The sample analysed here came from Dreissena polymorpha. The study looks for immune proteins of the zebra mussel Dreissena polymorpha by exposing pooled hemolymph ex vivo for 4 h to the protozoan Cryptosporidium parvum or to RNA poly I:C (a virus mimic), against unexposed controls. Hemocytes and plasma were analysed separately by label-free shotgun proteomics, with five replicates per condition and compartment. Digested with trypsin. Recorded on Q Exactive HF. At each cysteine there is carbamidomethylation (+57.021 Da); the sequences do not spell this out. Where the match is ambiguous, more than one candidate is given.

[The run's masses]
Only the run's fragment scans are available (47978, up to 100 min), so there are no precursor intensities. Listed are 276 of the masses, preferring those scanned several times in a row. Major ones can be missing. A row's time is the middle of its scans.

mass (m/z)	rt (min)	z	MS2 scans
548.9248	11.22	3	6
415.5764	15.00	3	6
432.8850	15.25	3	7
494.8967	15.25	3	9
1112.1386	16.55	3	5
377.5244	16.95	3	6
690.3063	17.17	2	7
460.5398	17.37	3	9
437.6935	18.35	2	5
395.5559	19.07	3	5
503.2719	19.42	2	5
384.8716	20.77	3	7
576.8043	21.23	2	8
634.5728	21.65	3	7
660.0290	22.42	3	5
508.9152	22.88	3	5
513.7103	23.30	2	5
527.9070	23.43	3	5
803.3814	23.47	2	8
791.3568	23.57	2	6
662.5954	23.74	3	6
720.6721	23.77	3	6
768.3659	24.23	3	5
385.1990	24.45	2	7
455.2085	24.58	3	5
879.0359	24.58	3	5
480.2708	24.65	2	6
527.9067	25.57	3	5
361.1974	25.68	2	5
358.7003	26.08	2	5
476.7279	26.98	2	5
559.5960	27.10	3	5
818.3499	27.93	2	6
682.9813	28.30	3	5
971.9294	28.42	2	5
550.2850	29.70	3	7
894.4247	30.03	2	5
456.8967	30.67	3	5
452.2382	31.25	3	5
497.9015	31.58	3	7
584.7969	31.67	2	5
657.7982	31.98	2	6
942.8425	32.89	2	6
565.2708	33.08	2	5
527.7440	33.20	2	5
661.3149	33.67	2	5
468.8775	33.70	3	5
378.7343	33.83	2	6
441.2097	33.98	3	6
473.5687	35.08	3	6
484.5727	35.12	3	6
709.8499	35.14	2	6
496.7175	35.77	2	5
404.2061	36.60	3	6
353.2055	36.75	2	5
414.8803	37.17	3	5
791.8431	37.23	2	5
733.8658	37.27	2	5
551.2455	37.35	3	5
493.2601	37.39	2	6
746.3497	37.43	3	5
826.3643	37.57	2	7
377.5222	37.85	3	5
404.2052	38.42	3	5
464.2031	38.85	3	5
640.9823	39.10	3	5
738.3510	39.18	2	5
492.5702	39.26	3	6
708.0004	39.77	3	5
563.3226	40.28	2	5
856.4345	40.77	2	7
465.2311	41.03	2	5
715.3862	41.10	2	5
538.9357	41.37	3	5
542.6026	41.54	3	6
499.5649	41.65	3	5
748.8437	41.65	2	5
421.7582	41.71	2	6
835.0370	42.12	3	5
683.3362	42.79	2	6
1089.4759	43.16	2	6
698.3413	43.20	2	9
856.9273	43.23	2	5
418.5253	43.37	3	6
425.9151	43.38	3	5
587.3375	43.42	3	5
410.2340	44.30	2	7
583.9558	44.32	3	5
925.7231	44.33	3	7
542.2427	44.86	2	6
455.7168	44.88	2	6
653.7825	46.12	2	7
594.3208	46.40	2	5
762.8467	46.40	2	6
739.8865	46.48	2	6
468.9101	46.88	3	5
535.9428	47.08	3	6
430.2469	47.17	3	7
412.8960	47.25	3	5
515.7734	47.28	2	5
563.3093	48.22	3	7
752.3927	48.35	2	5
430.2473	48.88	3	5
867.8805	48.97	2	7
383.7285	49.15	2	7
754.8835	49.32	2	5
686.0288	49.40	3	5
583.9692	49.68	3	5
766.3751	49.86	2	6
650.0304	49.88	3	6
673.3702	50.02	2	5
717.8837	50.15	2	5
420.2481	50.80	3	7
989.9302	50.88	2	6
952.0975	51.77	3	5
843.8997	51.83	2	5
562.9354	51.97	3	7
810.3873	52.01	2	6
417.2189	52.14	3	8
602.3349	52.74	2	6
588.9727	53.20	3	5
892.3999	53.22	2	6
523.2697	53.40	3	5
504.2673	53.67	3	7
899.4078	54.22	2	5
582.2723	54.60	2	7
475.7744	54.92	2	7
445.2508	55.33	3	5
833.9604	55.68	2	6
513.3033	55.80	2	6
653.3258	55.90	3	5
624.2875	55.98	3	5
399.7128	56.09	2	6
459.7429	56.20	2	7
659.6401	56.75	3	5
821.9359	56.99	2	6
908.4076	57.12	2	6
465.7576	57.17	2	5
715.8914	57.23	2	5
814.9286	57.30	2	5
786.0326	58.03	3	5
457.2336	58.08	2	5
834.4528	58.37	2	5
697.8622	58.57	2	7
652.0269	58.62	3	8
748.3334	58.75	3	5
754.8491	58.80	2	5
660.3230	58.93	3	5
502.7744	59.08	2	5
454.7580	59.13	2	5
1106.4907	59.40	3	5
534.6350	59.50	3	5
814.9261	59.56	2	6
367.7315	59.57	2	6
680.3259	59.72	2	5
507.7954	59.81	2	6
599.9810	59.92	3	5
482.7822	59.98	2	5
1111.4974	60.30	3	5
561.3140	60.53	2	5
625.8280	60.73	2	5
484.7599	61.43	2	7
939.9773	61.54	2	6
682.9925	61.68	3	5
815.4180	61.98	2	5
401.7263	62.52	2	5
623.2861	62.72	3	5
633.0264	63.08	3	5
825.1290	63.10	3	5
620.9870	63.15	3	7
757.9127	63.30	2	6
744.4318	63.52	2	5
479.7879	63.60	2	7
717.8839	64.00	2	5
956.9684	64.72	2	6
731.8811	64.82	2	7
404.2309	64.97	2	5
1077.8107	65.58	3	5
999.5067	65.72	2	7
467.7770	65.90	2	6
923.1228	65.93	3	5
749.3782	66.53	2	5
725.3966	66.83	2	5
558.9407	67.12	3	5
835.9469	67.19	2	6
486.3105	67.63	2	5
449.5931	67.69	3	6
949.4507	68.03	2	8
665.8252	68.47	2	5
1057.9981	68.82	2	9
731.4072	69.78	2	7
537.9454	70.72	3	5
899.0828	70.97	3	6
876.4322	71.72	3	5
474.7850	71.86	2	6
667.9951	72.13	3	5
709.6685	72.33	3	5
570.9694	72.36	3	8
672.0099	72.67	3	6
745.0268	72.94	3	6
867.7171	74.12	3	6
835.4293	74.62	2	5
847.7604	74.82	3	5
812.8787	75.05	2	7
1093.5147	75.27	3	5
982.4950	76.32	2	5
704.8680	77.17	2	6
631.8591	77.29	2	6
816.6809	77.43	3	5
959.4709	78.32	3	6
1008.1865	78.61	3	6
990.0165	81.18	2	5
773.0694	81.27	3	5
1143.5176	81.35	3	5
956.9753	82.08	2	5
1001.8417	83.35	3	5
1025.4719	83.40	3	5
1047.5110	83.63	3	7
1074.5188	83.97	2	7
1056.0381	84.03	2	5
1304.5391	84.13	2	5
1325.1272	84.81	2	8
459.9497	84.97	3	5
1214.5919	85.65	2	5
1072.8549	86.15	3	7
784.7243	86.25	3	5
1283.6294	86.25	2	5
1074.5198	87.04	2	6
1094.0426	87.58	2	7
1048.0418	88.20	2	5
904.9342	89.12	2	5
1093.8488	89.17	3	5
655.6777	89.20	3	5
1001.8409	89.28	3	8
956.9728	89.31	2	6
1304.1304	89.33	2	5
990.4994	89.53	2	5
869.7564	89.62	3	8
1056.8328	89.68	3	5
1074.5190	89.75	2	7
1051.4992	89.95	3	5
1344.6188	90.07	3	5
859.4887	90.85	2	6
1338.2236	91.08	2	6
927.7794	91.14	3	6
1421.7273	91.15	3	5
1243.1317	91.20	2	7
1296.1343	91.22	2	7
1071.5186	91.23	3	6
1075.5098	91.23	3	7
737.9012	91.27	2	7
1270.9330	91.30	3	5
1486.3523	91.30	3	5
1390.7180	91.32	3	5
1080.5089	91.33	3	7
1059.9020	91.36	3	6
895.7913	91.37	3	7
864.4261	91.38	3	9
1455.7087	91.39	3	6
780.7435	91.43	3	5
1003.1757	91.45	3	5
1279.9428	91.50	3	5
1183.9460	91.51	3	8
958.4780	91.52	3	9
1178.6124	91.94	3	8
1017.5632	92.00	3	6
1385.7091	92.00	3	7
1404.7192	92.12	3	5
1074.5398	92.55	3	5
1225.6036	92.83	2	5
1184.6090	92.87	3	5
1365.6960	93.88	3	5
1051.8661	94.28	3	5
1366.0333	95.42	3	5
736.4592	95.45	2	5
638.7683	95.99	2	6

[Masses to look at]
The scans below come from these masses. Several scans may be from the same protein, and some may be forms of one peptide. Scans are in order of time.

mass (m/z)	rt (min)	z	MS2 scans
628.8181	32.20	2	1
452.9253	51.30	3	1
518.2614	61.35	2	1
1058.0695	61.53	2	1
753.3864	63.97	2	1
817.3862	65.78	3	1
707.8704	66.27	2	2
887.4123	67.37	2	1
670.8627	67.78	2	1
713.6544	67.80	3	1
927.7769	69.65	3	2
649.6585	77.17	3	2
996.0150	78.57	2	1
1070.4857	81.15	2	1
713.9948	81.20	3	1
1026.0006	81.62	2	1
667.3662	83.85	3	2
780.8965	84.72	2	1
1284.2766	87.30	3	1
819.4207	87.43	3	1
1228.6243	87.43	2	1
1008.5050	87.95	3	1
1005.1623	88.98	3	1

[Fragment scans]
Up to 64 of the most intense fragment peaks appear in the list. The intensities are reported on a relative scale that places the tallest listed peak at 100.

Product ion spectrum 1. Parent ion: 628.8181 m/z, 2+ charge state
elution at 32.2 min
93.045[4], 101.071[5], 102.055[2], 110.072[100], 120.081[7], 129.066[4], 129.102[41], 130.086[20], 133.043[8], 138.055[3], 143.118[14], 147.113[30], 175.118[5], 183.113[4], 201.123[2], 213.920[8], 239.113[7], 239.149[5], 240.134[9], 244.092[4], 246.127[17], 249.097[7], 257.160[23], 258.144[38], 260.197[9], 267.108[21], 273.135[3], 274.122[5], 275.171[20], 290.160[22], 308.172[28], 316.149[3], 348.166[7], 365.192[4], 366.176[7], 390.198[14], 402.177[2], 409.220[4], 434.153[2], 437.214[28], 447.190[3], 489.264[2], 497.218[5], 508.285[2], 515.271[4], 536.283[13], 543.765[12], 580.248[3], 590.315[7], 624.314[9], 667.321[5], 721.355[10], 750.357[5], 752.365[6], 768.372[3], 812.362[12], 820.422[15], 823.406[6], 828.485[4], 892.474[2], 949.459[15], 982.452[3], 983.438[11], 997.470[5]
Fragment ions: 147.113 (y1), 275.171 (y2), 390.198 (y3), 489.264 (y4), 590.315 (y5), 721.355 (y6), 820.422 (y7), 949.459 (y8), 543.765 (y9 2+), 308.172 (b3), 437.214 (b4), 536.283 (b5), 667.321 (b6), 768.372 (b7), 129.102 (y1-H2O), 130.086 (y1-NH3), 257.160 (y2-H2O), 258.144 (y2-NH3), 290.160 (b3-H2O), 750.357 (b7-H2O), 143.118 (a2), 409.220 (a4), 508.285 (a5), 183.113 (TV-H2O internal), 201.123 (TV internal), 239.113 (HE-CO internal), 244.092 (DQ internal), 249.097 (HE-H2O internal), 267.108 (HE internal), 316.149 (TVD internal), 348.166 (HEV-H2O internal), 366.176 (HEV internal), 447.190 (MTVD internal), 497.218 (HEVM internal), 101.071 (immonium Q), 102.055 (immonium E), 110.072 (immonium H)
Candidate: GIHEVMTVDQK
Confidence: 99%
Runners-up: nothing close
From: Aminopeptidase (DPMN_193970, A0A9D3Y1E4)

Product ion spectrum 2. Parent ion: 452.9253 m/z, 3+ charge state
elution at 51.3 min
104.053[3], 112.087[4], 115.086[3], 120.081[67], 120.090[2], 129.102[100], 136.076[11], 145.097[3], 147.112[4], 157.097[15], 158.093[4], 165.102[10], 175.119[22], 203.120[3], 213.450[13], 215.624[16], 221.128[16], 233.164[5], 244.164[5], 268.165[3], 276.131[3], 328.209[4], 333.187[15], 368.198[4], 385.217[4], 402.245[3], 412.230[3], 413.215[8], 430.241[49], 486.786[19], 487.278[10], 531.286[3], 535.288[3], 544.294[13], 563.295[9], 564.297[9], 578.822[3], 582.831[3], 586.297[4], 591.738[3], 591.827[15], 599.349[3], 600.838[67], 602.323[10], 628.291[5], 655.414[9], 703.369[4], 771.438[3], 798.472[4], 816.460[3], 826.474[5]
Fragment ions: 175.119 (y1), 333.187 (y3), 430.241 (y4), 215.624 (y4 2+), 531.286 (y5), 602.323 (y6), 703.369 (y7), 816.460 (y8), 486.786 (y9 2+), 544.294 (y10 2+), 600.838 (y11 2+), 157.097 (b2), 826.474 (b8), 591.827 (b12 2+), 158.093 (y1-NH3), 412.230 (y4-H2O), 413.215 (y4-NH3), 535.288 (y10-H2O 2+), 582.831 (b12-H2O 2+), 129.102 (a2), 385.217 (LDR internal), 112.087 (immonium R-NH3)
Candidate: GVLDRLTATPTGR
Confidence: 99%
Runners-up: nothing close
From: Aminopeptidase (DPMN_193970, A0A9D3Y1E4)

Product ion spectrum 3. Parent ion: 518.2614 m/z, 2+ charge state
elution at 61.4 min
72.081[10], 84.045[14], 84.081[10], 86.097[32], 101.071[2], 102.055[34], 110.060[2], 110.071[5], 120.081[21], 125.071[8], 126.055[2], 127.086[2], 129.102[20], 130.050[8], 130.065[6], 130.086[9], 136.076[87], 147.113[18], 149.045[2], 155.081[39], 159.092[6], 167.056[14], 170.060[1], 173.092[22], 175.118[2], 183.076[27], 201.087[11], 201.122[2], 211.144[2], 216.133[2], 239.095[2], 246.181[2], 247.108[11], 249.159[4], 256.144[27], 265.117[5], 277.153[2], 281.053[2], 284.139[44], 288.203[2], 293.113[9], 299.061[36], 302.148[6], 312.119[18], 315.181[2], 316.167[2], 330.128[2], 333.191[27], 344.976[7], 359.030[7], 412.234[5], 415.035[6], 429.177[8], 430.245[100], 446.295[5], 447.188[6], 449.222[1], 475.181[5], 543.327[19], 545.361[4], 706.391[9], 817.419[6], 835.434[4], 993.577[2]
Fragment ions: 147.113 (y1), 333.191 (y2), 430.245 (y3), 543.327 (y4), 706.391 (y5), 835.434 (y6), 201.087 (b2), 330.128 (b3), 129.102 (y1-H2O), 130.086 (y1-NH3), 315.181 (y2-H2O), 316.167 (y2-NH3), 412.234 (y3-H2O), 817.419 (y6-H2O), 183.076 (b2-H2O), 312.119 (b3-H2O), 475.181 (b4-H2O), 102.055 (a1), 173.092 (a2), 211.144 (LP internal), 249.159 (YL-CO internal), 256.144 (PW-CO internal), 265.117 (EY-CO internal), 277.153 (YL internal), 284.139 (PW internal), 293.113 (EY internal), 84.045 (immonium E-H2O), 84.081 (immonium K-NH3), 86.097 (immonium L/I), 136.076 (immonium Y), 159.092 (immonium W)
Candidate: EAEYLPWK
Confidence: 99%
Runners-up: nothing close
From: Aminopeptidase (DPMN_193970, A0A9D3Y1E4)

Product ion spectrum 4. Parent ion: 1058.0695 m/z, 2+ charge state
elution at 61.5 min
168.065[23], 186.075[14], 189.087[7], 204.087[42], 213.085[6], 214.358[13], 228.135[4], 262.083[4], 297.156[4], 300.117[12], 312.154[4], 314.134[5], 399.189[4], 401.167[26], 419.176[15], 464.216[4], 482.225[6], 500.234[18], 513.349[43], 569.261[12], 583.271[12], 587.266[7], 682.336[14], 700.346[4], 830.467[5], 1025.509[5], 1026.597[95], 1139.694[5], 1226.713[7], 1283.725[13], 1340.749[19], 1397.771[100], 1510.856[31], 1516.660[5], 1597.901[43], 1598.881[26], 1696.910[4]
Fragment ions: 513.349 (y4), 830.467 (y7), 1026.597 (y9), 1139.694 (y10), 1226.713 (y11), 1283.725 (y12), 1340.749 (y13), 1397.771 (y14), 1510.856 (y15), 1597.901 (y16), 189.087 (b2), 419.176 (b4), 300.117 (b3-H2O), 401.167 (b4-H2O), 500.234 (b5-H2O), 587.266 (b6-H2O), 700.346 (b7-H2O), 228.135 (IGG internal)
Candidate: STETVSIGGGSIPVTTDLRPK
Confidence: 99%
Runners-up: nothing close
From: Carboxypeptidase regulatory-like domain-containing protein (DPMN_005284, A0A9D4MSY7)

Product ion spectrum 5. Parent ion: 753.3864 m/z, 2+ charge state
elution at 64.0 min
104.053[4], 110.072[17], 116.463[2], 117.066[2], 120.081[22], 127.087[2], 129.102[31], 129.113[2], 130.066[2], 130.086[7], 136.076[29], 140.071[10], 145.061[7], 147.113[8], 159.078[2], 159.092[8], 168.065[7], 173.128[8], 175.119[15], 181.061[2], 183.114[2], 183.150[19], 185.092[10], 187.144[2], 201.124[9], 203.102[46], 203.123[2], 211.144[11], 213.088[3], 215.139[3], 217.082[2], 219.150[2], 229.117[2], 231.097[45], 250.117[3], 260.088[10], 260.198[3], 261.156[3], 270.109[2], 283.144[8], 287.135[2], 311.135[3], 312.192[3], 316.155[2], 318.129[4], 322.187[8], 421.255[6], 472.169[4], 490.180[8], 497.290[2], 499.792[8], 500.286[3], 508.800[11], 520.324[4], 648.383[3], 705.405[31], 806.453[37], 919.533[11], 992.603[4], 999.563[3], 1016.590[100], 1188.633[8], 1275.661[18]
Fragment ions: 175.119 (y1), 322.187 (y2), 421.255 (y3), 520.324 (y4), 648.383 (y5), 705.405 (y6), 806.453 (y7), 919.533 (y8), 1016.590 (y9), 508.800 (y9 2+), 1188.633 (y11), 1275.661 (y12), 231.097 (b2), 318.129 (b3), 490.180 (b5), 999.563 (y9-NH3), 499.792 (y9-H2O 2+), 500.286 (y9-NH3 2+), 213.088 (b2-H2O), 472.169 (b5-H2O), 203.102 (a2), 117.066 (SG-CO internal), 145.061 (SG internal), 159.078 (TG internal), 183.150 (PL-CO internal), 187.144 (LT-CO internal), 211.144 (PL internal), 215.139 (LT internal), 217.082 (ES internal), 260.088 (SGD internal), 270.109 (GDP internal), 287.135 (TGQ internal), 312.192 (PLT internal), 120.081 (immonium F), 129.113 (immonium R)
Candidate: TESGDPLTGQVVFR
Confidence: 99%
Runners-up: nothing close
From: Carboxypeptidase regulatory-like domain-containing protein (DPMN_005284, A0A9D4MSY7)

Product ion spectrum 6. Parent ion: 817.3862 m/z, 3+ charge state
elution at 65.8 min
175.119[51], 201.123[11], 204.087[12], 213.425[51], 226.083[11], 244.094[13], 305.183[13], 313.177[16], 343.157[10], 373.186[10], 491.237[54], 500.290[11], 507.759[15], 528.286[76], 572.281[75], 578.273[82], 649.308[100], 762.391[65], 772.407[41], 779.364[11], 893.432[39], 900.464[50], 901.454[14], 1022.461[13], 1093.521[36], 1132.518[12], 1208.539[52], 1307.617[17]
Fragment ions: 175.119 (y1), 491.237 (y4), 578.273 (y5), 649.308 (y6), 762.391 (y7), 893.432 (y8), 1022.461 (y9), 1093.521 (y10), 1208.539 (y11), 1307.617 (y12), 528.286 (b4), 313.177 (b5 2+), 772.407 (b6), 900.464 (b7), 507.759 (b8 2+), 572.281 (b9 2+), 779.364 (b13 2+), 373.186 (y7-NH3 2+), 500.290 (a4), 226.083 (NE-H2O internal), 244.094 (NE internal)
Candidate: RK(carb)EAPFQNEVDAEMLASGCVR
Confidence: 75%
Runners-up: (carb)-RKEAPFQNEVDAEMLASGCVR - 10%
These differ only in where the modification sits.
From: Aminopeptidase (DPMN_193970, A0A9D3Y1E4)

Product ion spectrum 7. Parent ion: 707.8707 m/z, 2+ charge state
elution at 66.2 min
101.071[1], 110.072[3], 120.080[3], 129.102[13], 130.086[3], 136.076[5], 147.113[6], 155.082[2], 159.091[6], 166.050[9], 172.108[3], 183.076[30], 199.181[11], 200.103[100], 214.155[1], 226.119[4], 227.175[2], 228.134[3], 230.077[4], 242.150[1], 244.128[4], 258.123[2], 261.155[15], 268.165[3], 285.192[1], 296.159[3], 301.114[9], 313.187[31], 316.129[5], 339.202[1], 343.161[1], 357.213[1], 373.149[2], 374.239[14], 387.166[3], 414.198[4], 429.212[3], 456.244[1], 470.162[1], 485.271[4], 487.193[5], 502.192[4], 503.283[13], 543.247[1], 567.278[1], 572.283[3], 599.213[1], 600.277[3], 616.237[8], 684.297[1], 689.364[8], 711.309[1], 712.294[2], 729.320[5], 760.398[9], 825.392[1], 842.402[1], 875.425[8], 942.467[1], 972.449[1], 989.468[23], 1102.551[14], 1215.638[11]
Fragment ions: 147.113 (y1), 261.155 (y2), 374.239 (y3), 503.283 (y4), 689.364 (y5), 760.398 (y6), 875.425 (y7), 989.468 (y8), 1102.551 (y9), 1215.638 (y10), 200.103 (b2), 313.187 (b3), 129.102 (y1-H2O), 130.086 (y1-NH3), 244.128 (y2-NH3), 357.213 (y3-NH3), 485.271 (y4-H2O), 429.212 (y7-H2O 2+), 972.449 (y8-NH3), 183.076 (b2-NH3), 296.159 (b3-NH3), 172.108 (a2), 285.192 (a3), 199.181 (LI-CO internal), 214.155 (QL-CO internal), 227.175 (LI internal), 228.134 (IN internal), 230.077 (ND internal), 242.150 (QL internal), 258.123 (AW internal), 301.114 (NDA internal), 316.129 (WE internal), 343.161 (IND internal), 373.149 (DAW internal), 387.166 (AWE internal), 414.198 (INDA internal), 456.244 (LIND internal), 487.193 (NDAW internal), 502.192 (DAWE internal), 101.071 (immonium Q), 159.091 (immonium W)
Candidate: AQLINDAWELNK
Confidence: 99%
Runners-up: nothing close
From: Aminopeptidase (DPMN_193970, A0A9D3Y1E4)

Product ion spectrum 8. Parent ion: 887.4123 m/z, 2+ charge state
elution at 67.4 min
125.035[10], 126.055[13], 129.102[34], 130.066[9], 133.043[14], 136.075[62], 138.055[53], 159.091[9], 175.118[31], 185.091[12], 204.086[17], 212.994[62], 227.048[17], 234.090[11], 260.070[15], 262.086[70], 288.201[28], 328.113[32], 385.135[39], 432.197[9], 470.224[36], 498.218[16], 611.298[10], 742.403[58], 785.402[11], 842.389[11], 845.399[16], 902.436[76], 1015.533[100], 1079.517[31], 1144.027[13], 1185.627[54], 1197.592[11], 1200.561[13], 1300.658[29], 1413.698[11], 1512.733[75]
Fragment ions: 175.118 (y1), 288.201 (y2), 742.403 (y6), 902.436 (y7), 1015.533 (y8), 1185.627 (y10), 1300.658 (y11), 1512.733 (y13), 262.086 (b2), 234.090 (a2), 328.113 (PDD internal), 385.135 (PDDG internal), 498.218 (PDDGI internal), 611.298 (PDDGII internal), 133.043 (immonium C(cam))
Candidate: TCPDDGIICPVEEIR
Confidence: 99%
Runners-up: nothing close
From: Carboxypeptidase regulatory-like domain-containing protein (DPMN_005284, A0A9D4MSY7)

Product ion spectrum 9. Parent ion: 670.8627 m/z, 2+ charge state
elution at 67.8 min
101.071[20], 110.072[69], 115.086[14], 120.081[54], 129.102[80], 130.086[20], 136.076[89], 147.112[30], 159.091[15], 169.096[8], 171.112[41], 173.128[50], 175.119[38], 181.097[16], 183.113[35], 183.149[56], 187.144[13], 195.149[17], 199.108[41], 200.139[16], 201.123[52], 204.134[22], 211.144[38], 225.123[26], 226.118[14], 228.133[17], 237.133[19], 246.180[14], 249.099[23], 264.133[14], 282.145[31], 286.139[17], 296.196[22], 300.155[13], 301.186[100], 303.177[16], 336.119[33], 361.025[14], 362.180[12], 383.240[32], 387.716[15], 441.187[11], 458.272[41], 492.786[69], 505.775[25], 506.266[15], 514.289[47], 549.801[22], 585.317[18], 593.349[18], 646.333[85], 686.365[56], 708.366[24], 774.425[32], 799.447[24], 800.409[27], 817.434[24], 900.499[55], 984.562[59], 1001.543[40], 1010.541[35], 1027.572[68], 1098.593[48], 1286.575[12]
Fragment ions: 147.112 (y1), 246.180 (y2), 383.240 (y3), 585.317 (y5), 686.365 (y6), 799.447 (y7), 900.499 (y8), 1001.543 (y9), 1098.593 (y10), 549.801 (y10 2+), 129.102 (y1-H2O), 130.086 (y1-NH3), 225.123 (b2-H2O), 282.145 (PTT-H2O internal), 300.155 (PTT internal), 441.187 (TAMH internal), 514.289 (PTTIT internal), 110.072 (immonium H)
Candidate: (ac)-SLPTTITAMHVK
Confidence: 90%
Runners-up: nothing close
From: Mitochondrial enolase superfamily member 1 (DPMN_091652, A0A9D4QZB0)

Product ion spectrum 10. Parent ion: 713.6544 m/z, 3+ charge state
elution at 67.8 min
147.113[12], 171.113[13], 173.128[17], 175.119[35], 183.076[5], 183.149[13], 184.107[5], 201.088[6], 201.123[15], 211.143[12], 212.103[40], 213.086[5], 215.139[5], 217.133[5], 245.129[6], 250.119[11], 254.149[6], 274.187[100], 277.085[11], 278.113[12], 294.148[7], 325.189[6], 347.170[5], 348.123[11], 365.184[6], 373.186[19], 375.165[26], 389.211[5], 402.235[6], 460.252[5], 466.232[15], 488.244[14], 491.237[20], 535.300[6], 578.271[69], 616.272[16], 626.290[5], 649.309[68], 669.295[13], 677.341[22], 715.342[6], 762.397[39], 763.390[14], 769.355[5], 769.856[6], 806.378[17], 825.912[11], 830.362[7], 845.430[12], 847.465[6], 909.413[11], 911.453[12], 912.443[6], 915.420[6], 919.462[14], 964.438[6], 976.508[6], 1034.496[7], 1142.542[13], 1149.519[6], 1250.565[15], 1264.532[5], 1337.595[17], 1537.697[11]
Fragment ions: 175.119 (y1), 274.187 (y2), 491.237 (y4), 578.271 (y5), 649.309 (y6), 762.397 (y7), 201.088 (b2), 915.420 (b8), 373.186 (y7-NH3 2+), 845.430 (y8-CH4SO), 183.076 (b2-H2O), 669.295 (b6-H2O), 217.133 (PF-CO internal), 245.129 (PF internal), 277.085 (EM(ox) internal), 348.123 (AEM(ox) internal), 616.272 (PFQNE internal), 715.342 (PFQNEV internal)
Candidate: EAPFQNEVDAEM(ox)LASGCVR
Confidence: 99%
Runners-up: nothing close
From: Aminopeptidase (DPMN_193970, A0A9D3Y1E4)

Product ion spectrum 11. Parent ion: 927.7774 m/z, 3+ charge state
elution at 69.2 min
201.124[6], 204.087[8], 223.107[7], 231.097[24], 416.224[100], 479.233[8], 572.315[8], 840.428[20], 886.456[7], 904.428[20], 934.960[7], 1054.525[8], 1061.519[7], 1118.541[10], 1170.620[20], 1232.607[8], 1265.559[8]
Fragment ions: 416.224 (y4), 572.315 (y6), 904.428 (y9), 231.097 (b2), 1265.559 (b11), 840.428 (y9-CH4SO), 1054.525 (y11-CH4SO)
Candidate: TEITYNKDGDQWVIDVGM(ox)QGVPGSR
Confidence: 90%
Runners-up: nothing close
From: Uncharacterized protein (DPMN_151279, A0A9D4FF02)

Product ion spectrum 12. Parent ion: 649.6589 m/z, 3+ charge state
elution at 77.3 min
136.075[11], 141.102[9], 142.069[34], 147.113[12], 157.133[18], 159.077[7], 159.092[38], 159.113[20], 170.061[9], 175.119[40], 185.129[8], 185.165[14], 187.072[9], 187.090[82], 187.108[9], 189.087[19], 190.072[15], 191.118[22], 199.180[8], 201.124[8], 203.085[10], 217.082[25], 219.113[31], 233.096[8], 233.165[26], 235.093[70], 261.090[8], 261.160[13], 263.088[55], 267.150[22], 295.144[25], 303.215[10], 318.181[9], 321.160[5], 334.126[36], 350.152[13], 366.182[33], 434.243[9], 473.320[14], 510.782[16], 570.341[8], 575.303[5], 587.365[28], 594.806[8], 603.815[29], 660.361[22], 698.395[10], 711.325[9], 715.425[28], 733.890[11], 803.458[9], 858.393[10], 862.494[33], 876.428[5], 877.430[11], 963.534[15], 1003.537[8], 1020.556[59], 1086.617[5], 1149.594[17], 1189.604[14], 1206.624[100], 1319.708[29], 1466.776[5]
Fragment ions: 175.119 (y1), 303.215 (y2), 473.320 (y4), 587.365 (y5), 715.425 (y6), 862.494 (y7), 963.534 (y8), 1020.556 (y9), 510.782 (y9 2+), 1149.594 (y10), 575.303 (y10 2+), 1206.624 (y11), 603.815 (y11 2+), 1319.708 (y12), 660.361 (y12 2+), 1466.776 (y13), 733.890 (y13 2+), 263.088 (b2), 334.126 (b3), 570.341 (y5-NH3), 698.395 (y6-NH3), 1003.537 (y9-NH3), 1189.604 (y11-NH3), 594.806 (y11-H2O 2+), 235.093 (a2), 159.077 (GT internal), 187.072 (GE internal), 191.118 (AF-CO internal), 203.085 (MA internal), 219.113 (AF internal), 233.165 (FL-CO internal), 261.160 (FL internal), 267.150 (FF-CO internal), 295.144 (FF internal), 318.181 (FLG internal), 350.152 (MAF internal), 366.182 (AFF internal)
Candidate: MMAFFLGEGTFQNGLKR
Confidence: 99%
Runners-up: nothing close
From: Aminopeptidase (DPMN_193970, A0A9D3Y1E4)

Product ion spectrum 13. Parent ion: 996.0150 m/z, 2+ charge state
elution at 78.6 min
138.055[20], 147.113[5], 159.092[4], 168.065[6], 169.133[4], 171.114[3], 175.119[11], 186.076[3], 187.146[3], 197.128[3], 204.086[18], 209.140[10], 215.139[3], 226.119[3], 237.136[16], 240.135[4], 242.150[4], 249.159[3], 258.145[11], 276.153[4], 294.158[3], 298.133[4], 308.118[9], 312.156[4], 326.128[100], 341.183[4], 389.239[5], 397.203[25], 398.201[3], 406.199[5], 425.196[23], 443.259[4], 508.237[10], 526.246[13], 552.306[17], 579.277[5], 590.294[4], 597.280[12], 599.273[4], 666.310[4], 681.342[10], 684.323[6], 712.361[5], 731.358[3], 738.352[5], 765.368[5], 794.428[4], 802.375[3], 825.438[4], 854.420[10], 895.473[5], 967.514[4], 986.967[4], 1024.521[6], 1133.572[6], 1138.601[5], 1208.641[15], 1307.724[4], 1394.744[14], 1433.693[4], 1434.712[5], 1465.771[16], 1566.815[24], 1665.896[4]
Fragment ions: 147.113 (y1), 276.153 (y2), 389.239 (y3), 552.306 (y4), 681.342 (y5), 794.428 (y6), 895.473 (y7), 1024.521 (y8), 1208.641 (y10), 1307.724 (y11), 1394.744 (y12), 1465.771 (y13), 1566.815 (y14), 1665.896 (y15), 326.128 (b3), 425.196 (b4), 526.246 (b5), 597.280 (b6), 684.323 (b7), 854.420 (b9), 967.514 (b10), 258.145 (y2-H2O), 308.118 (b3-H2O), 508.237 (b5-H2O), 579.277 (b6-H2O), 666.310 (b7-H2O), 765.368 (b8-H2O), 590.294 (b12-H2O 2+), 298.133 (a3), 397.203 (a4), 171.114 (VA internal), 187.146 (TL-CO internal), 197.128 (TL-H2O internal), 209.140 (HV-CO internal), 215.139 (TL internal), 237.136 (HV internal), 294.158 (GHV internal), 406.199 (LEY internal)
Candidate: MGHVTASVALETLEYLEK
Confidence: 99%
Runners-up: nothing close
From: Aminopeptidase (DPMN_193970, A0A9D3Y1E4)

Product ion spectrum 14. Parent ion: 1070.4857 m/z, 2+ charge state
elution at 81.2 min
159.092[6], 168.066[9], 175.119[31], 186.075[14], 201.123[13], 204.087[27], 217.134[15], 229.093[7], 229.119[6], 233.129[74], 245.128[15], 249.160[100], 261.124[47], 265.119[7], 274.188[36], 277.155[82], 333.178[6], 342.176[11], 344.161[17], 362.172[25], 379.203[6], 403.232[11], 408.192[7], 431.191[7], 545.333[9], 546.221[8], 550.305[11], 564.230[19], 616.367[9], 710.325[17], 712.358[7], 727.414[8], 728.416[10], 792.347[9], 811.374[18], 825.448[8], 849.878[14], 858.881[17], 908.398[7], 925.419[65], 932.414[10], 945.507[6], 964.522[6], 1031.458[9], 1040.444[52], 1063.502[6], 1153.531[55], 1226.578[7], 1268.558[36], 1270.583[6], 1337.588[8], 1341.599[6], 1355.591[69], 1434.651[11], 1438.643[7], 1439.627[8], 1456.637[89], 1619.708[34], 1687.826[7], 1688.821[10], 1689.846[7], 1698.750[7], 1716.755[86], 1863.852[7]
Fragment ions: 175.119 (y1), 274.188 (y2), 403.232 (y3), 710.325 (y5), 811.374 (y6), 925.419 (y7), 1040.444 (y8), 1153.531 (y9), 1268.558 (y10), 1355.591 (y11), 1456.637 (y12), 1619.708 (y13), 1716.755 (y14), 858.881 (y14 2+), 932.414 (y15 2+), 277.155 (b2), 908.398 (y7-NH3), 1337.588 (y11-H2O), 1698.750 (y14-H2O), 849.878 (y14-H2O 2+), 249.160 (a2), 201.123 (DL-CO internal), 217.134 (FP-CO internal), 229.119 (DL internal), 233.129 (PY-CO internal), 245.128 (FP internal), 261.124 (PY internal), 265.119 (YT internal), 344.161 (PYT-H2O internal), 362.172 (PYT internal), 408.192 (YFP internal), 564.230 (PYTSD internal)
Candidate: LYFPYTSDLDNTCFEVR
Confidence: 99%
Runners-up: nothing close
From: Carboxypeptidase regulatory-like domain-containing protein (DPMN_005284, A0A9D4MSY7)

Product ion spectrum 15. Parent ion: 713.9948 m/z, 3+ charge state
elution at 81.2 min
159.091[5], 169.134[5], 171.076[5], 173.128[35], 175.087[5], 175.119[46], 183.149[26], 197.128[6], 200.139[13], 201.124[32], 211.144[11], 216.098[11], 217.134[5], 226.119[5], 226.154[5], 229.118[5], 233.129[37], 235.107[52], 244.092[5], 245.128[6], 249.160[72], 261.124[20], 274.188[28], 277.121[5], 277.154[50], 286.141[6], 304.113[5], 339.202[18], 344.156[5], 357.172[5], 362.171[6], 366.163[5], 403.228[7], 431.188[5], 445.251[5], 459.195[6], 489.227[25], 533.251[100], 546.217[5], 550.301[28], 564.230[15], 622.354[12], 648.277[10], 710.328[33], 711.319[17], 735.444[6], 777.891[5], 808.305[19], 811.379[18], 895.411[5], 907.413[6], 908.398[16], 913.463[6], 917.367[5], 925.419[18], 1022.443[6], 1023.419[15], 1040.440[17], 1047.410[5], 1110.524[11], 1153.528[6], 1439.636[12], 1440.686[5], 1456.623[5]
The same neutral mass as scan 14, in a different charge state and at about the same time. Recurring here: scan 14's y2, y3, y5, y6, y7, y8, y9 and y12.
Fragment ions: 175.119 (y1), 274.188 (y2), 403.228 (y3), 550.301 (y4), 710.328 (y5), 811.379 (y6), 925.419 (y7), 1040.440 (y8), 1153.528 (y9), 1456.623 (y12), 277.154 (b2), 907.413 (y7-H2O), 908.398 (y7-NH3), 1022.443 (y8-H2O), 1023.419 (y8-NH3), 1439.636 (y12-NH3), 249.160 (a2), 304.113 (TSD internal), 362.171 (PYT internal), 564.230 (PYTSD internal)
Candidate: LYFPYTSDLDNTCFEVR
Confidence: 99%
Runners-up: nothing close
From: Carboxypeptidase regulatory-like domain-containing protein (DPMN_005284, A0A9D4MSY7)

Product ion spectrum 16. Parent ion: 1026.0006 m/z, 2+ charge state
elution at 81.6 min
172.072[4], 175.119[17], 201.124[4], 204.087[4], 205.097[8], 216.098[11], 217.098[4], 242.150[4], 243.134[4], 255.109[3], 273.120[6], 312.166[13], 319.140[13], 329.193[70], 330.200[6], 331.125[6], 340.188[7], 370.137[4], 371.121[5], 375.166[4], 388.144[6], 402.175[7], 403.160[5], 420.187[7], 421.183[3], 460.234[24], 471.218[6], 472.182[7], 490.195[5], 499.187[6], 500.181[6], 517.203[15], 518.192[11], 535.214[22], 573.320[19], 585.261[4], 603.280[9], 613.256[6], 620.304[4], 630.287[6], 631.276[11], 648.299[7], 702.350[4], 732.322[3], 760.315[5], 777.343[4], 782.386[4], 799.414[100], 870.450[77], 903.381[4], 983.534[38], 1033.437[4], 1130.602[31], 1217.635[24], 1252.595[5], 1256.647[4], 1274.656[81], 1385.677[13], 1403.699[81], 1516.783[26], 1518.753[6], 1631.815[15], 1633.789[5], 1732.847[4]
Fragment ions: 175.119 (y1), 329.193 (y3), 460.234 (y4), 573.320 (y5), 799.414 (y7), 870.450 (y8), 983.534 (y9), 1130.602 (y10), 1217.635 (y11), 1274.656 (y12), 1403.699 (y13), 1516.783 (y14), 1631.815 (y15), 1732.847 (y16), 205.097 (b2), 319.140 (b3), 420.187 (b4), 535.214 (b5), 648.299 (b6), 777.343 (b7), 1252.595 (b12), 312.166 (y3-NH3), 782.386 (y7-NH3), 1256.647 (y12-H2O), 1385.677 (y13-H2O), 402.175 (b4-H2O), 403.160 (b4-NH3), 517.203 (b5-H2O), 518.192 (b5-NH3), 630.287 (b6-H2O), 631.276 (b6-NH3), 760.315 (b7-NH3), 903.381 (b9-H2O), 620.304 (a6), 172.072 (GN internal), 216.098 (NT internal), 243.134 (IE internal), 255.109 (GNT-H2O internal), 273.120 (GNT internal), 331.125 (NTD internal), 340.188 (PEL internal), 388.144 (GNTD internal), 217.098 (NT internal 13C)
Candidate: FGNTDIEGSFIAPELMPGR
Confidence: 99%
Runners-up: nothing close
From: Carboxypeptidase regulatory-like domain-containing protein (DPMN_005284, A0A9D4MSY7)

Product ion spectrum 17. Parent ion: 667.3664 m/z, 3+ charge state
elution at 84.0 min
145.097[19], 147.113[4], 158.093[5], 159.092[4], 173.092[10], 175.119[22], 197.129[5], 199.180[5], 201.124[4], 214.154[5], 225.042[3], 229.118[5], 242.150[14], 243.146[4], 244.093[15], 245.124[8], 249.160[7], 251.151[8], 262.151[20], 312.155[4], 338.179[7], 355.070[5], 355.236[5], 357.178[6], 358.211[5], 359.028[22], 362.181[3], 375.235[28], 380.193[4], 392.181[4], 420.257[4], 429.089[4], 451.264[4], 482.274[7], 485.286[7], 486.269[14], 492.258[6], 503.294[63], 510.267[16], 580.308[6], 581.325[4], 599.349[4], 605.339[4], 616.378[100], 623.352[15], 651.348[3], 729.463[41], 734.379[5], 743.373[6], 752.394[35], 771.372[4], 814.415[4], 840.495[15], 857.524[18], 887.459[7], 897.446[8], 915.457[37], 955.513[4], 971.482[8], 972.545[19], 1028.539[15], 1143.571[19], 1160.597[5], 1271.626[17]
Fragment ions: 175.119 (y1), 262.151 (y2), 375.235 (y3), 503.294 (y4), 616.378 (y5), 729.463 (y6), 857.524 (y7), 972.545 (y8), 173.092 (b2), 510.267 (b5), 623.352 (b6), 752.394 (b7), 915.457 (b8), 1028.539 (b9), 1143.571 (b10), 1271.626 (b11), 158.093 (y1-NH3), 245.124 (y2-NH3), 358.211 (y3-NH3), 485.286 (y4-H2O), 486.269 (y4-NH3), 243.146 (y4-H2O 2+), 599.349 (y5-NH3), 840.495 (y7-NH3), 420.257 (y7-H2O 2+), 955.513 (y8-NH3), 492.258 (b5-H2O), 605.339 (b6-H2O), 734.379 (b7-H2O), 897.446 (b8-H2O), 145.097 (a2), 482.274 (a5), 887.459 (a8), 201.124 (SL internal), 214.154 (QL-CO internal), 229.118 (LD internal), 242.150 (QL internal), 244.093 (DQ internal), 251.151 (LH internal), 338.179 (SLH internal), 355.236 (QLL internal), 357.178 (LDQ internal), 362.181 (HLE-H2O internal), 380.193 (HLE internal), 392.181 (YLD internal), 451.264 (SLHL internal)
Candidate: TASLHLEYLDQLLQLSR
Confidence: 99%
Runners-up: nothing close
From: Aminopeptidase (DPMN_193970, A0A9D3Y1E4)

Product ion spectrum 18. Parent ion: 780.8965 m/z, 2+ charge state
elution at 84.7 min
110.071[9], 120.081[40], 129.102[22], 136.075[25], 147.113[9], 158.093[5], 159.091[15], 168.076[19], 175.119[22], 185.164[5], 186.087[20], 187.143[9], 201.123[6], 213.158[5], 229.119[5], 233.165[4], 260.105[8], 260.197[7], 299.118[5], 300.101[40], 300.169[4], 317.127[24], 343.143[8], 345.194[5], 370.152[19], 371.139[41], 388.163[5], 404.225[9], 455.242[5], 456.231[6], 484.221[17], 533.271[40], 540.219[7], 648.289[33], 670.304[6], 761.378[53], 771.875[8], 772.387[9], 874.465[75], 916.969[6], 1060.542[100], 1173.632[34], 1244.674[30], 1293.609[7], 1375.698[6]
Fragment ions: 175.119 (y1), 404.225 (y4), 533.271 (y5), 648.289 (y6), 761.378 (y7), 874.465 (y8), 1060.542 (y9), 1173.632 (y10), 1244.674 (y11), 1375.698 (y12), 186.087 (b2), 317.127 (b3), 388.163 (b4), 168.076 (b2-H2O), 299.118 (b3-H2O), 300.101 (b3-NH3), 370.152 (b4-H2O), 371.139 (b4-NH3), 484.221 (b5-NH3), 670.304 (b6-NH3), 158.093 (a2), 771.875 (precursor-H2O 2+), 772.387 (precursor-NH3 2+), 201.123 (LD-CO internal), 229.119 (LD internal), 260.105 (GMA internal), 300.169 (LW internal), 159.091 (immonium W)
Candidate: QGMALWLLDEATGR
Confidence: 99%
Runners-up: nothing close
From: Carboxypeptidase regulatory-like domain-containing protein (DPMN_005284, A0A9D4MSY7)

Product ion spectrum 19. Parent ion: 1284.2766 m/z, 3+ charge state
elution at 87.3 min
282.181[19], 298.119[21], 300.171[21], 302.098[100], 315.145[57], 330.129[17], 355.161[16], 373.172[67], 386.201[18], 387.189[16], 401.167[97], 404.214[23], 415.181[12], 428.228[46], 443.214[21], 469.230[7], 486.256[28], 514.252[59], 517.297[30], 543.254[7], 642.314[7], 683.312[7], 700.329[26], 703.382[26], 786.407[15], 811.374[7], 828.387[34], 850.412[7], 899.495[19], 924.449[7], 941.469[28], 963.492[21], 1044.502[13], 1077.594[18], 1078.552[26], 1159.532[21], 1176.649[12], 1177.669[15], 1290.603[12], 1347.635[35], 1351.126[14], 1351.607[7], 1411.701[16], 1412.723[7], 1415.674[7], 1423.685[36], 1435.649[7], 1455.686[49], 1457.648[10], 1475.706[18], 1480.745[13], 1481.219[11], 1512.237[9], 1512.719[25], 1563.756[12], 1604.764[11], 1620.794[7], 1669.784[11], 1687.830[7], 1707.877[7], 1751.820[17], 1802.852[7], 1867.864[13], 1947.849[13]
Fragment ions: 404.214 (y3), 517.297 (y4), 703.382 (y5), 850.412 (y6), 963.492 (y7), 1290.603 (y10), 1347.635 (y11), 1475.706 (y12), 1604.764 (y13), 1751.820 (y14), 1455.686 (y25 2+), 1512.237 (y26 2+), 302.098 (b3), 401.167 (b4), 514.252 (b5), 700.329 (b6), 828.387 (b7), 941.469 (b8), 386.201 (y3-H2O), 387.189 (y3-NH3), 899.495 (y7-CH4SO), 1687.830 (y14-CH4SO), 1802.852 (y15-CH4SO), 1423.685 (y25-CH4SO 2+), 811.374 (b7-NH3), 924.449 (b8-NH3), 1435.649 (b26-H2O 2+), 373.172 (a4), 486.256 (a5), 282.181 (PIA internal), 300.171 (IW internal), 315.145 (WQ internal), 330.129 (DDV internal), 428.228 (IWQ internal), 443.214 (DDVI internal)
Candidate: ADDVIWQIPIACTSATELDFEKGPDDIM(ox)WLQEK
Confidence: 99%
Runners-up: nothing close
From: Aminopeptidase (DPMN_193970, A0A9D3Y1E4)

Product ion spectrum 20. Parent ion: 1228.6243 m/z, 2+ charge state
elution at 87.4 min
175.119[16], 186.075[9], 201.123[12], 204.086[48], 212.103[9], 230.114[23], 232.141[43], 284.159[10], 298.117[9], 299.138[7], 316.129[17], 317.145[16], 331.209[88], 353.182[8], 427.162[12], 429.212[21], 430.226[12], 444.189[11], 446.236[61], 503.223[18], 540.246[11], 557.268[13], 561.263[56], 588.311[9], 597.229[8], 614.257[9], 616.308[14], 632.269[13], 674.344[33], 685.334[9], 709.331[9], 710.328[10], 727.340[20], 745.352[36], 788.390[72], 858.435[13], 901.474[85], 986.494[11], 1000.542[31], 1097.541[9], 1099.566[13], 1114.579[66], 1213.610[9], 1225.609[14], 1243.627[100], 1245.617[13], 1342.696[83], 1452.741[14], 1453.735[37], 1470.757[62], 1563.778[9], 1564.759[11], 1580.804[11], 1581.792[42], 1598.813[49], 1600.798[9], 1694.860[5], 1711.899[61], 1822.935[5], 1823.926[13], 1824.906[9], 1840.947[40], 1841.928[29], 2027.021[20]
Fragment ions: 175.119 (y1), 232.141 (y2), 331.209 (y3), 446.236 (y4), 561.263 (y5), 674.344 (y6), 788.390 (y7), 901.474 (y8), 1000.542 (y9), 1114.579 (y10), 1243.627 (y11), 1342.696 (y12), 1470.757 (y13), 1598.813 (y14), 1711.899 (y15), 1840.947 (y16), 2027.021 (y17), 201.123 (b2), 430.226 (b4), 616.308 (b5), 745.352 (b6), 858.435 (b7), 986.494 (b8), 1213.610 (b10), 429.212 (y4-NH3), 1225.609 (y11-H2O), 1452.741 (y13-H2O), 1453.735 (y13-NH3), 1580.804 (y14-H2O), 1581.792 (y14-NH3), 1694.860 (y15-NH3), 1822.935 (y16-H2O), 1823.926 (y16-NH3), 284.159 (b3-H2O), 727.340 (b6-H2O), 588.311 (a5), 212.103 (TQ-H2O internal), 230.114 (TQ internal), 298.117 (WE-H2O internal), 299.138 (STQ-H2O internal), 316.129 (WE internal), 317.145 (STQ internal), 444.189 (QWE internal), 503.223 (STQW internal), 557.268 (QWEL internal)
Candidate: ISTQWELQQVENVLNIDDVGR
Confidence: 99%
Runners-up: nothing close
From: Aminopeptidase (DPMN_193970, A0A9D3Y1E4)

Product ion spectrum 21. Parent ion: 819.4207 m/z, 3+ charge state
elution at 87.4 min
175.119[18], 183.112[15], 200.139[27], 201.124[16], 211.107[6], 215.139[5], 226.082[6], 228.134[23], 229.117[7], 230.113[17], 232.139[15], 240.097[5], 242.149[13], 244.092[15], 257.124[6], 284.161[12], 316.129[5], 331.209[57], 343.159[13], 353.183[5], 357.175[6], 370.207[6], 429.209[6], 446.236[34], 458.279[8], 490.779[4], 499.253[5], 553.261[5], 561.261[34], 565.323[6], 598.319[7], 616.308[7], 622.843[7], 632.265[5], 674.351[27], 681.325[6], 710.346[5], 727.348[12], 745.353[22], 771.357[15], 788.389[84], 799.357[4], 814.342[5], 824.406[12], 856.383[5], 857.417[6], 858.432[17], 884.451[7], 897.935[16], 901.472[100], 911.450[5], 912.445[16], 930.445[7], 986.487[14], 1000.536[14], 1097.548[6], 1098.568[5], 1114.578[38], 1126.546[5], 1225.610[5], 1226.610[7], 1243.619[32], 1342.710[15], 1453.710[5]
The same neutral mass as scan 20, in a different charge state and at about the same time. Recurring here: that scan's y5, y6, y7, y8, y9, y10, y11 and y12.
Fragment ions: 175.119 (y1), 232.139 (y2), 331.209 (y3), 446.236 (y4), 561.261 (y5), 674.351 (y6), 788.389 (y7), 901.472 (y8), 1000.536 (y9), 1114.578 (y10), 1243.619 (y11), 1342.710 (y12), 201.124 (b2), 616.308 (b5), 745.353 (b6), 858.432 (b7), 986.487 (b8), 429.209 (y4-NH3), 771.357 (y7-NH3), 884.451 (y8-NH3), 1225.610 (y11-H2O), 1226.610 (y11-NH3), 1453.710 (y13-NH3), 912.445 (y16-NH3 2+), 183.112 (b2-H2O), 284.161 (b3-H2O), 727.348 (b6-H2O), 200.139 (QV-CO internal), 211.107 (VE-H2O internal), 226.082 (EN-H2O internal), 228.134 (QV internal), 229.117 (VE internal), 230.113 (TQ internal), 242.149 (LQ internal), 244.092 (EN internal), 257.124 (QQ internal), 316.129 (WE internal), 343.159 (VEN internal), 357.175 (QVE internal), 370.207 (LQQ internal), 499.253 (ELQQ internal)
Candidate: ISTQWELQQVENVLNIDDVGR
Confidence: 99%
Runners-up: nothing close
From: Aminopeptidase (DPMN_193970, A0A9D3Y1E4)

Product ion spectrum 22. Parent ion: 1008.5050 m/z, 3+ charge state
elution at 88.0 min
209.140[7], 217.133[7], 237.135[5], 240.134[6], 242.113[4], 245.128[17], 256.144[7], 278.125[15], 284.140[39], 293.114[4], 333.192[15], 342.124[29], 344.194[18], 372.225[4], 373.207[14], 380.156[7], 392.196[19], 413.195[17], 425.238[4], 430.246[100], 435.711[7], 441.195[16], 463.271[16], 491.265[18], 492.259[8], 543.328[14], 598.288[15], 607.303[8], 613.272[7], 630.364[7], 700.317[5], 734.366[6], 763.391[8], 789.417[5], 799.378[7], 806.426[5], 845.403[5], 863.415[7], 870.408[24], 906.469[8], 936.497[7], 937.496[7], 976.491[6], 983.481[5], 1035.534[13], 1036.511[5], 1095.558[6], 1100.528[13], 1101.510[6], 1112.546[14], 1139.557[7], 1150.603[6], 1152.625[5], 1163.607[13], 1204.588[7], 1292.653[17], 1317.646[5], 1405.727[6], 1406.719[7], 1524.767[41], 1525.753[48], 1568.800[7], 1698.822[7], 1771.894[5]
Relative to scan 3, the neutral mass is about 1987.98 Da heavier. Recurring here: that scan's y2, y3 and y4.
Fragment ions: 333.192 (y2), 430.246 (y3), 543.328 (y4), 906.469 (y7), 1035.534 (y8), 1163.607 (y9), 1292.653 (y10), 1405.727 (y11), 1568.800 (y12), 342.124 (b3), 441.195 (b4), 613.272 (b6), 700.317 (b7), 799.378 (b8), 870.408 (b9), 435.711 (b9 2+), 983.481 (b10), 492.259 (b10 2+), 1112.546 (b11), 607.303 (b12 2+), 278.125 (b3-CH4SO), 598.288 (b12-H2O 2+), 413.195 (a4), 209.140 (HV-CO internal), 237.135 (HV internal), 256.144 (PW-CO internal), 284.140 (PW internal), 293.114 (EY internal), 1406.719 (y11 13C)
Candidate: M(ox)GHVTASVALETLEYLEKEAEYLPWK
Confidence: 99%
Runners-up: nothing close
From: Aminopeptidase (DPMN_193970, A0A9D3Y1E4)

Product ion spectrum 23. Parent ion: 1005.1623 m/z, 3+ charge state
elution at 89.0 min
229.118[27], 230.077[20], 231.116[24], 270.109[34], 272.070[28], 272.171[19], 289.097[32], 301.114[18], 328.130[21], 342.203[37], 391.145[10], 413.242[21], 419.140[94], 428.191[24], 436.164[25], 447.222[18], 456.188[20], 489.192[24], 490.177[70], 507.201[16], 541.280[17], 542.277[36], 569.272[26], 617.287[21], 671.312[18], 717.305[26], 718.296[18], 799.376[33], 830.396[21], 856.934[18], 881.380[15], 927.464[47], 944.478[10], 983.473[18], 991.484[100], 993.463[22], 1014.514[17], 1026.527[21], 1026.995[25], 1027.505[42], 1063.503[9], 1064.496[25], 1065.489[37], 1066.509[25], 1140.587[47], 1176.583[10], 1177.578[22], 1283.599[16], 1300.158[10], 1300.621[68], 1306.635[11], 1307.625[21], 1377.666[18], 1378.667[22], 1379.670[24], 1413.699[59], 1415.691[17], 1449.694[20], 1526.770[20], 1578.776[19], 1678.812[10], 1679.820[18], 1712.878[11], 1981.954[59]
Fragment ions: 542.277 (y4), 671.312 (y5), 799.376 (y6), 927.464 (y7), 1026.527 (y8), 1140.587 (y9), 1300.621 (y10), 1413.699 (y11), 1526.770 (y12), 1712.878 (y13), 856.934 (y13 2+), 1981.954 (y16), 991.484 (y16 2+), 1026.995 (y17 2+), 289.097 (b2), 436.164 (b3), 507.201 (b4), 272.070 (b2-NH3), 419.140 (b3-NH3), 489.192 (b4-H2O), 490.177 (b4-NH3), 717.305 (b6-H2O), 718.296 (b6-NH3), 830.396 (b7-H2O), 1014.514 (b9-H2O), 1283.599 (b12-H2O), 229.118 (ID internal), 270.109 (PGD internal), 342.203 (IDI internal), 413.242 (AIDI internal), 447.222 (FAID internal), 456.188 (PGDW internal), 569.272 (PGDWL internal), 1027.505 (y17 2+ 13C)
Candidate: QCFAIDILAPGDWLLCNVKQEGFYR
Confidence: 99%
Runners-up: nothing close
From: Aminopeptidase (DPMN_193970, A0A9D3Y1E4)

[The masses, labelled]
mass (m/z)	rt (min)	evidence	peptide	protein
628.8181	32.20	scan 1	GIHEVMTVDQK	Aminopeptidase (A0A9D3Y1E4)
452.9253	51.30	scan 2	GVLDRLTATPTGR	Aminopeptidase (A0A9D3Y1E4)
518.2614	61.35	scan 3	EAEYLPWK	Aminopeptidase (A0A9D3Y1E4)
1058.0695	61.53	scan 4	STETVSIGGGSIPVTTDLRPK	Carboxypeptidase regulatory-like domain-containing protein (A0A9D4MSY7)
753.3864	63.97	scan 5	TESGDPLTGQVVFR	Carboxypeptidase regulatory-like domain-containing protein (A0A9D4MSY7)
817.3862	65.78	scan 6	RK(carb)EAPFQNEVDAEMLASGCVR (site uncertain)	Aminopeptidase (A0A9D3Y1E4)
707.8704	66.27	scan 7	AQLINDAWELNK	Aminopeptidase (A0A9D3Y1E4)
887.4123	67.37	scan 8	TCPDDGIICPVEEIR	Carboxypeptidase regulatory-like domain-containing protein (A0A9D4MSY7)
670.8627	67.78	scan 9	(ac)-SLPTTITAMHVK	Mitochondrial enolase superfamily member 1 (A0A9D4QZB0)
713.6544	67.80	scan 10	EAPFQNEVDAEM(ox)LASGCVR	Aminopeptidase (A0A9D3Y1E4)
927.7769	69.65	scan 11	TEITYNKDGDQWVIDVGM(ox)QGVPGSR	Uncharacterized protein (A0A9D4FF02)
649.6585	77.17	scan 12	MMAFFLGEGTFQNGLKR	Aminopeptidase (A0A9D3Y1E4)
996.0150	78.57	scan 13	MGHVTASVALETLEYLEK	Aminopeptidase (A0A9D3Y1E4)
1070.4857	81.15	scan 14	LYFPYTSDLDNTCFEVR	Carboxypeptidase regulatory-like domain-containing protein (A0A9D4MSY7)
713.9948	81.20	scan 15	LYFPYTSDLDNTCFEVR	Carboxypeptidase regulatory-like domain-containing protein (A0A9D4MSY7)
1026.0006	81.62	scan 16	FGNTDIEGSFIAPELMPGR	Carboxypeptidase regulatory-like domain-containing protein (A0A9D4MSY7)
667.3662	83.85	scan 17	TASLHLEYLDQLLQLSR	Aminopeptidase (A0A9D3Y1E4)
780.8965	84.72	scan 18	QGMALWLLDEATGR	Carboxypeptidase regulatory-like domain-containing protein (A0A9D4MSY7)
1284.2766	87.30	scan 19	ADDVIWQIPIACTSATELDFEKGPDDIM(ox)WLQEK	Aminopeptidase (A0A9D3Y1E4)
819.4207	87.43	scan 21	ISTQWELQQVENVLNIDDVGR	Aminopeptidase (A0A9D3Y1E4)
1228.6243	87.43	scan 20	ISTQWELQQVENVLNIDDVGR	Aminopeptidase (A0A9D3Y1E4)
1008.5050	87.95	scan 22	M(ox)GHVTASVALETLEYLEKEAEYLPWK	Aminopeptidase (A0A9D3Y1E4)
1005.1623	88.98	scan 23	QCFAIDILAPGDWLLCNVKQEGFYR	Aminopeptidase (A0A9D3Y1E4)

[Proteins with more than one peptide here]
- Scans 1, 2, 3, 6, 7, 10, 12, 13, 17, 19, 20, 21, 22 and 23: 13 peptides of Aminopeptidase (DPMN_193970, A0A9D3Y1E4). These scans cover residues 478-488, 522-538, 615-647, 649-673, 701-755, 845-865, 886-898 and 934-954 of its 987 residues.
- Scans 4, 5, 8, 14, 15, 16 and 18: 6 peptides of Carboxypeptidase regulatory-like domain-containing protein (DPMN_005284, A0A9D4MSY7). These scans cover residues 139-153, 351-364, 367-380, 459-475, 496-516 and 706-724 of its 764 residues.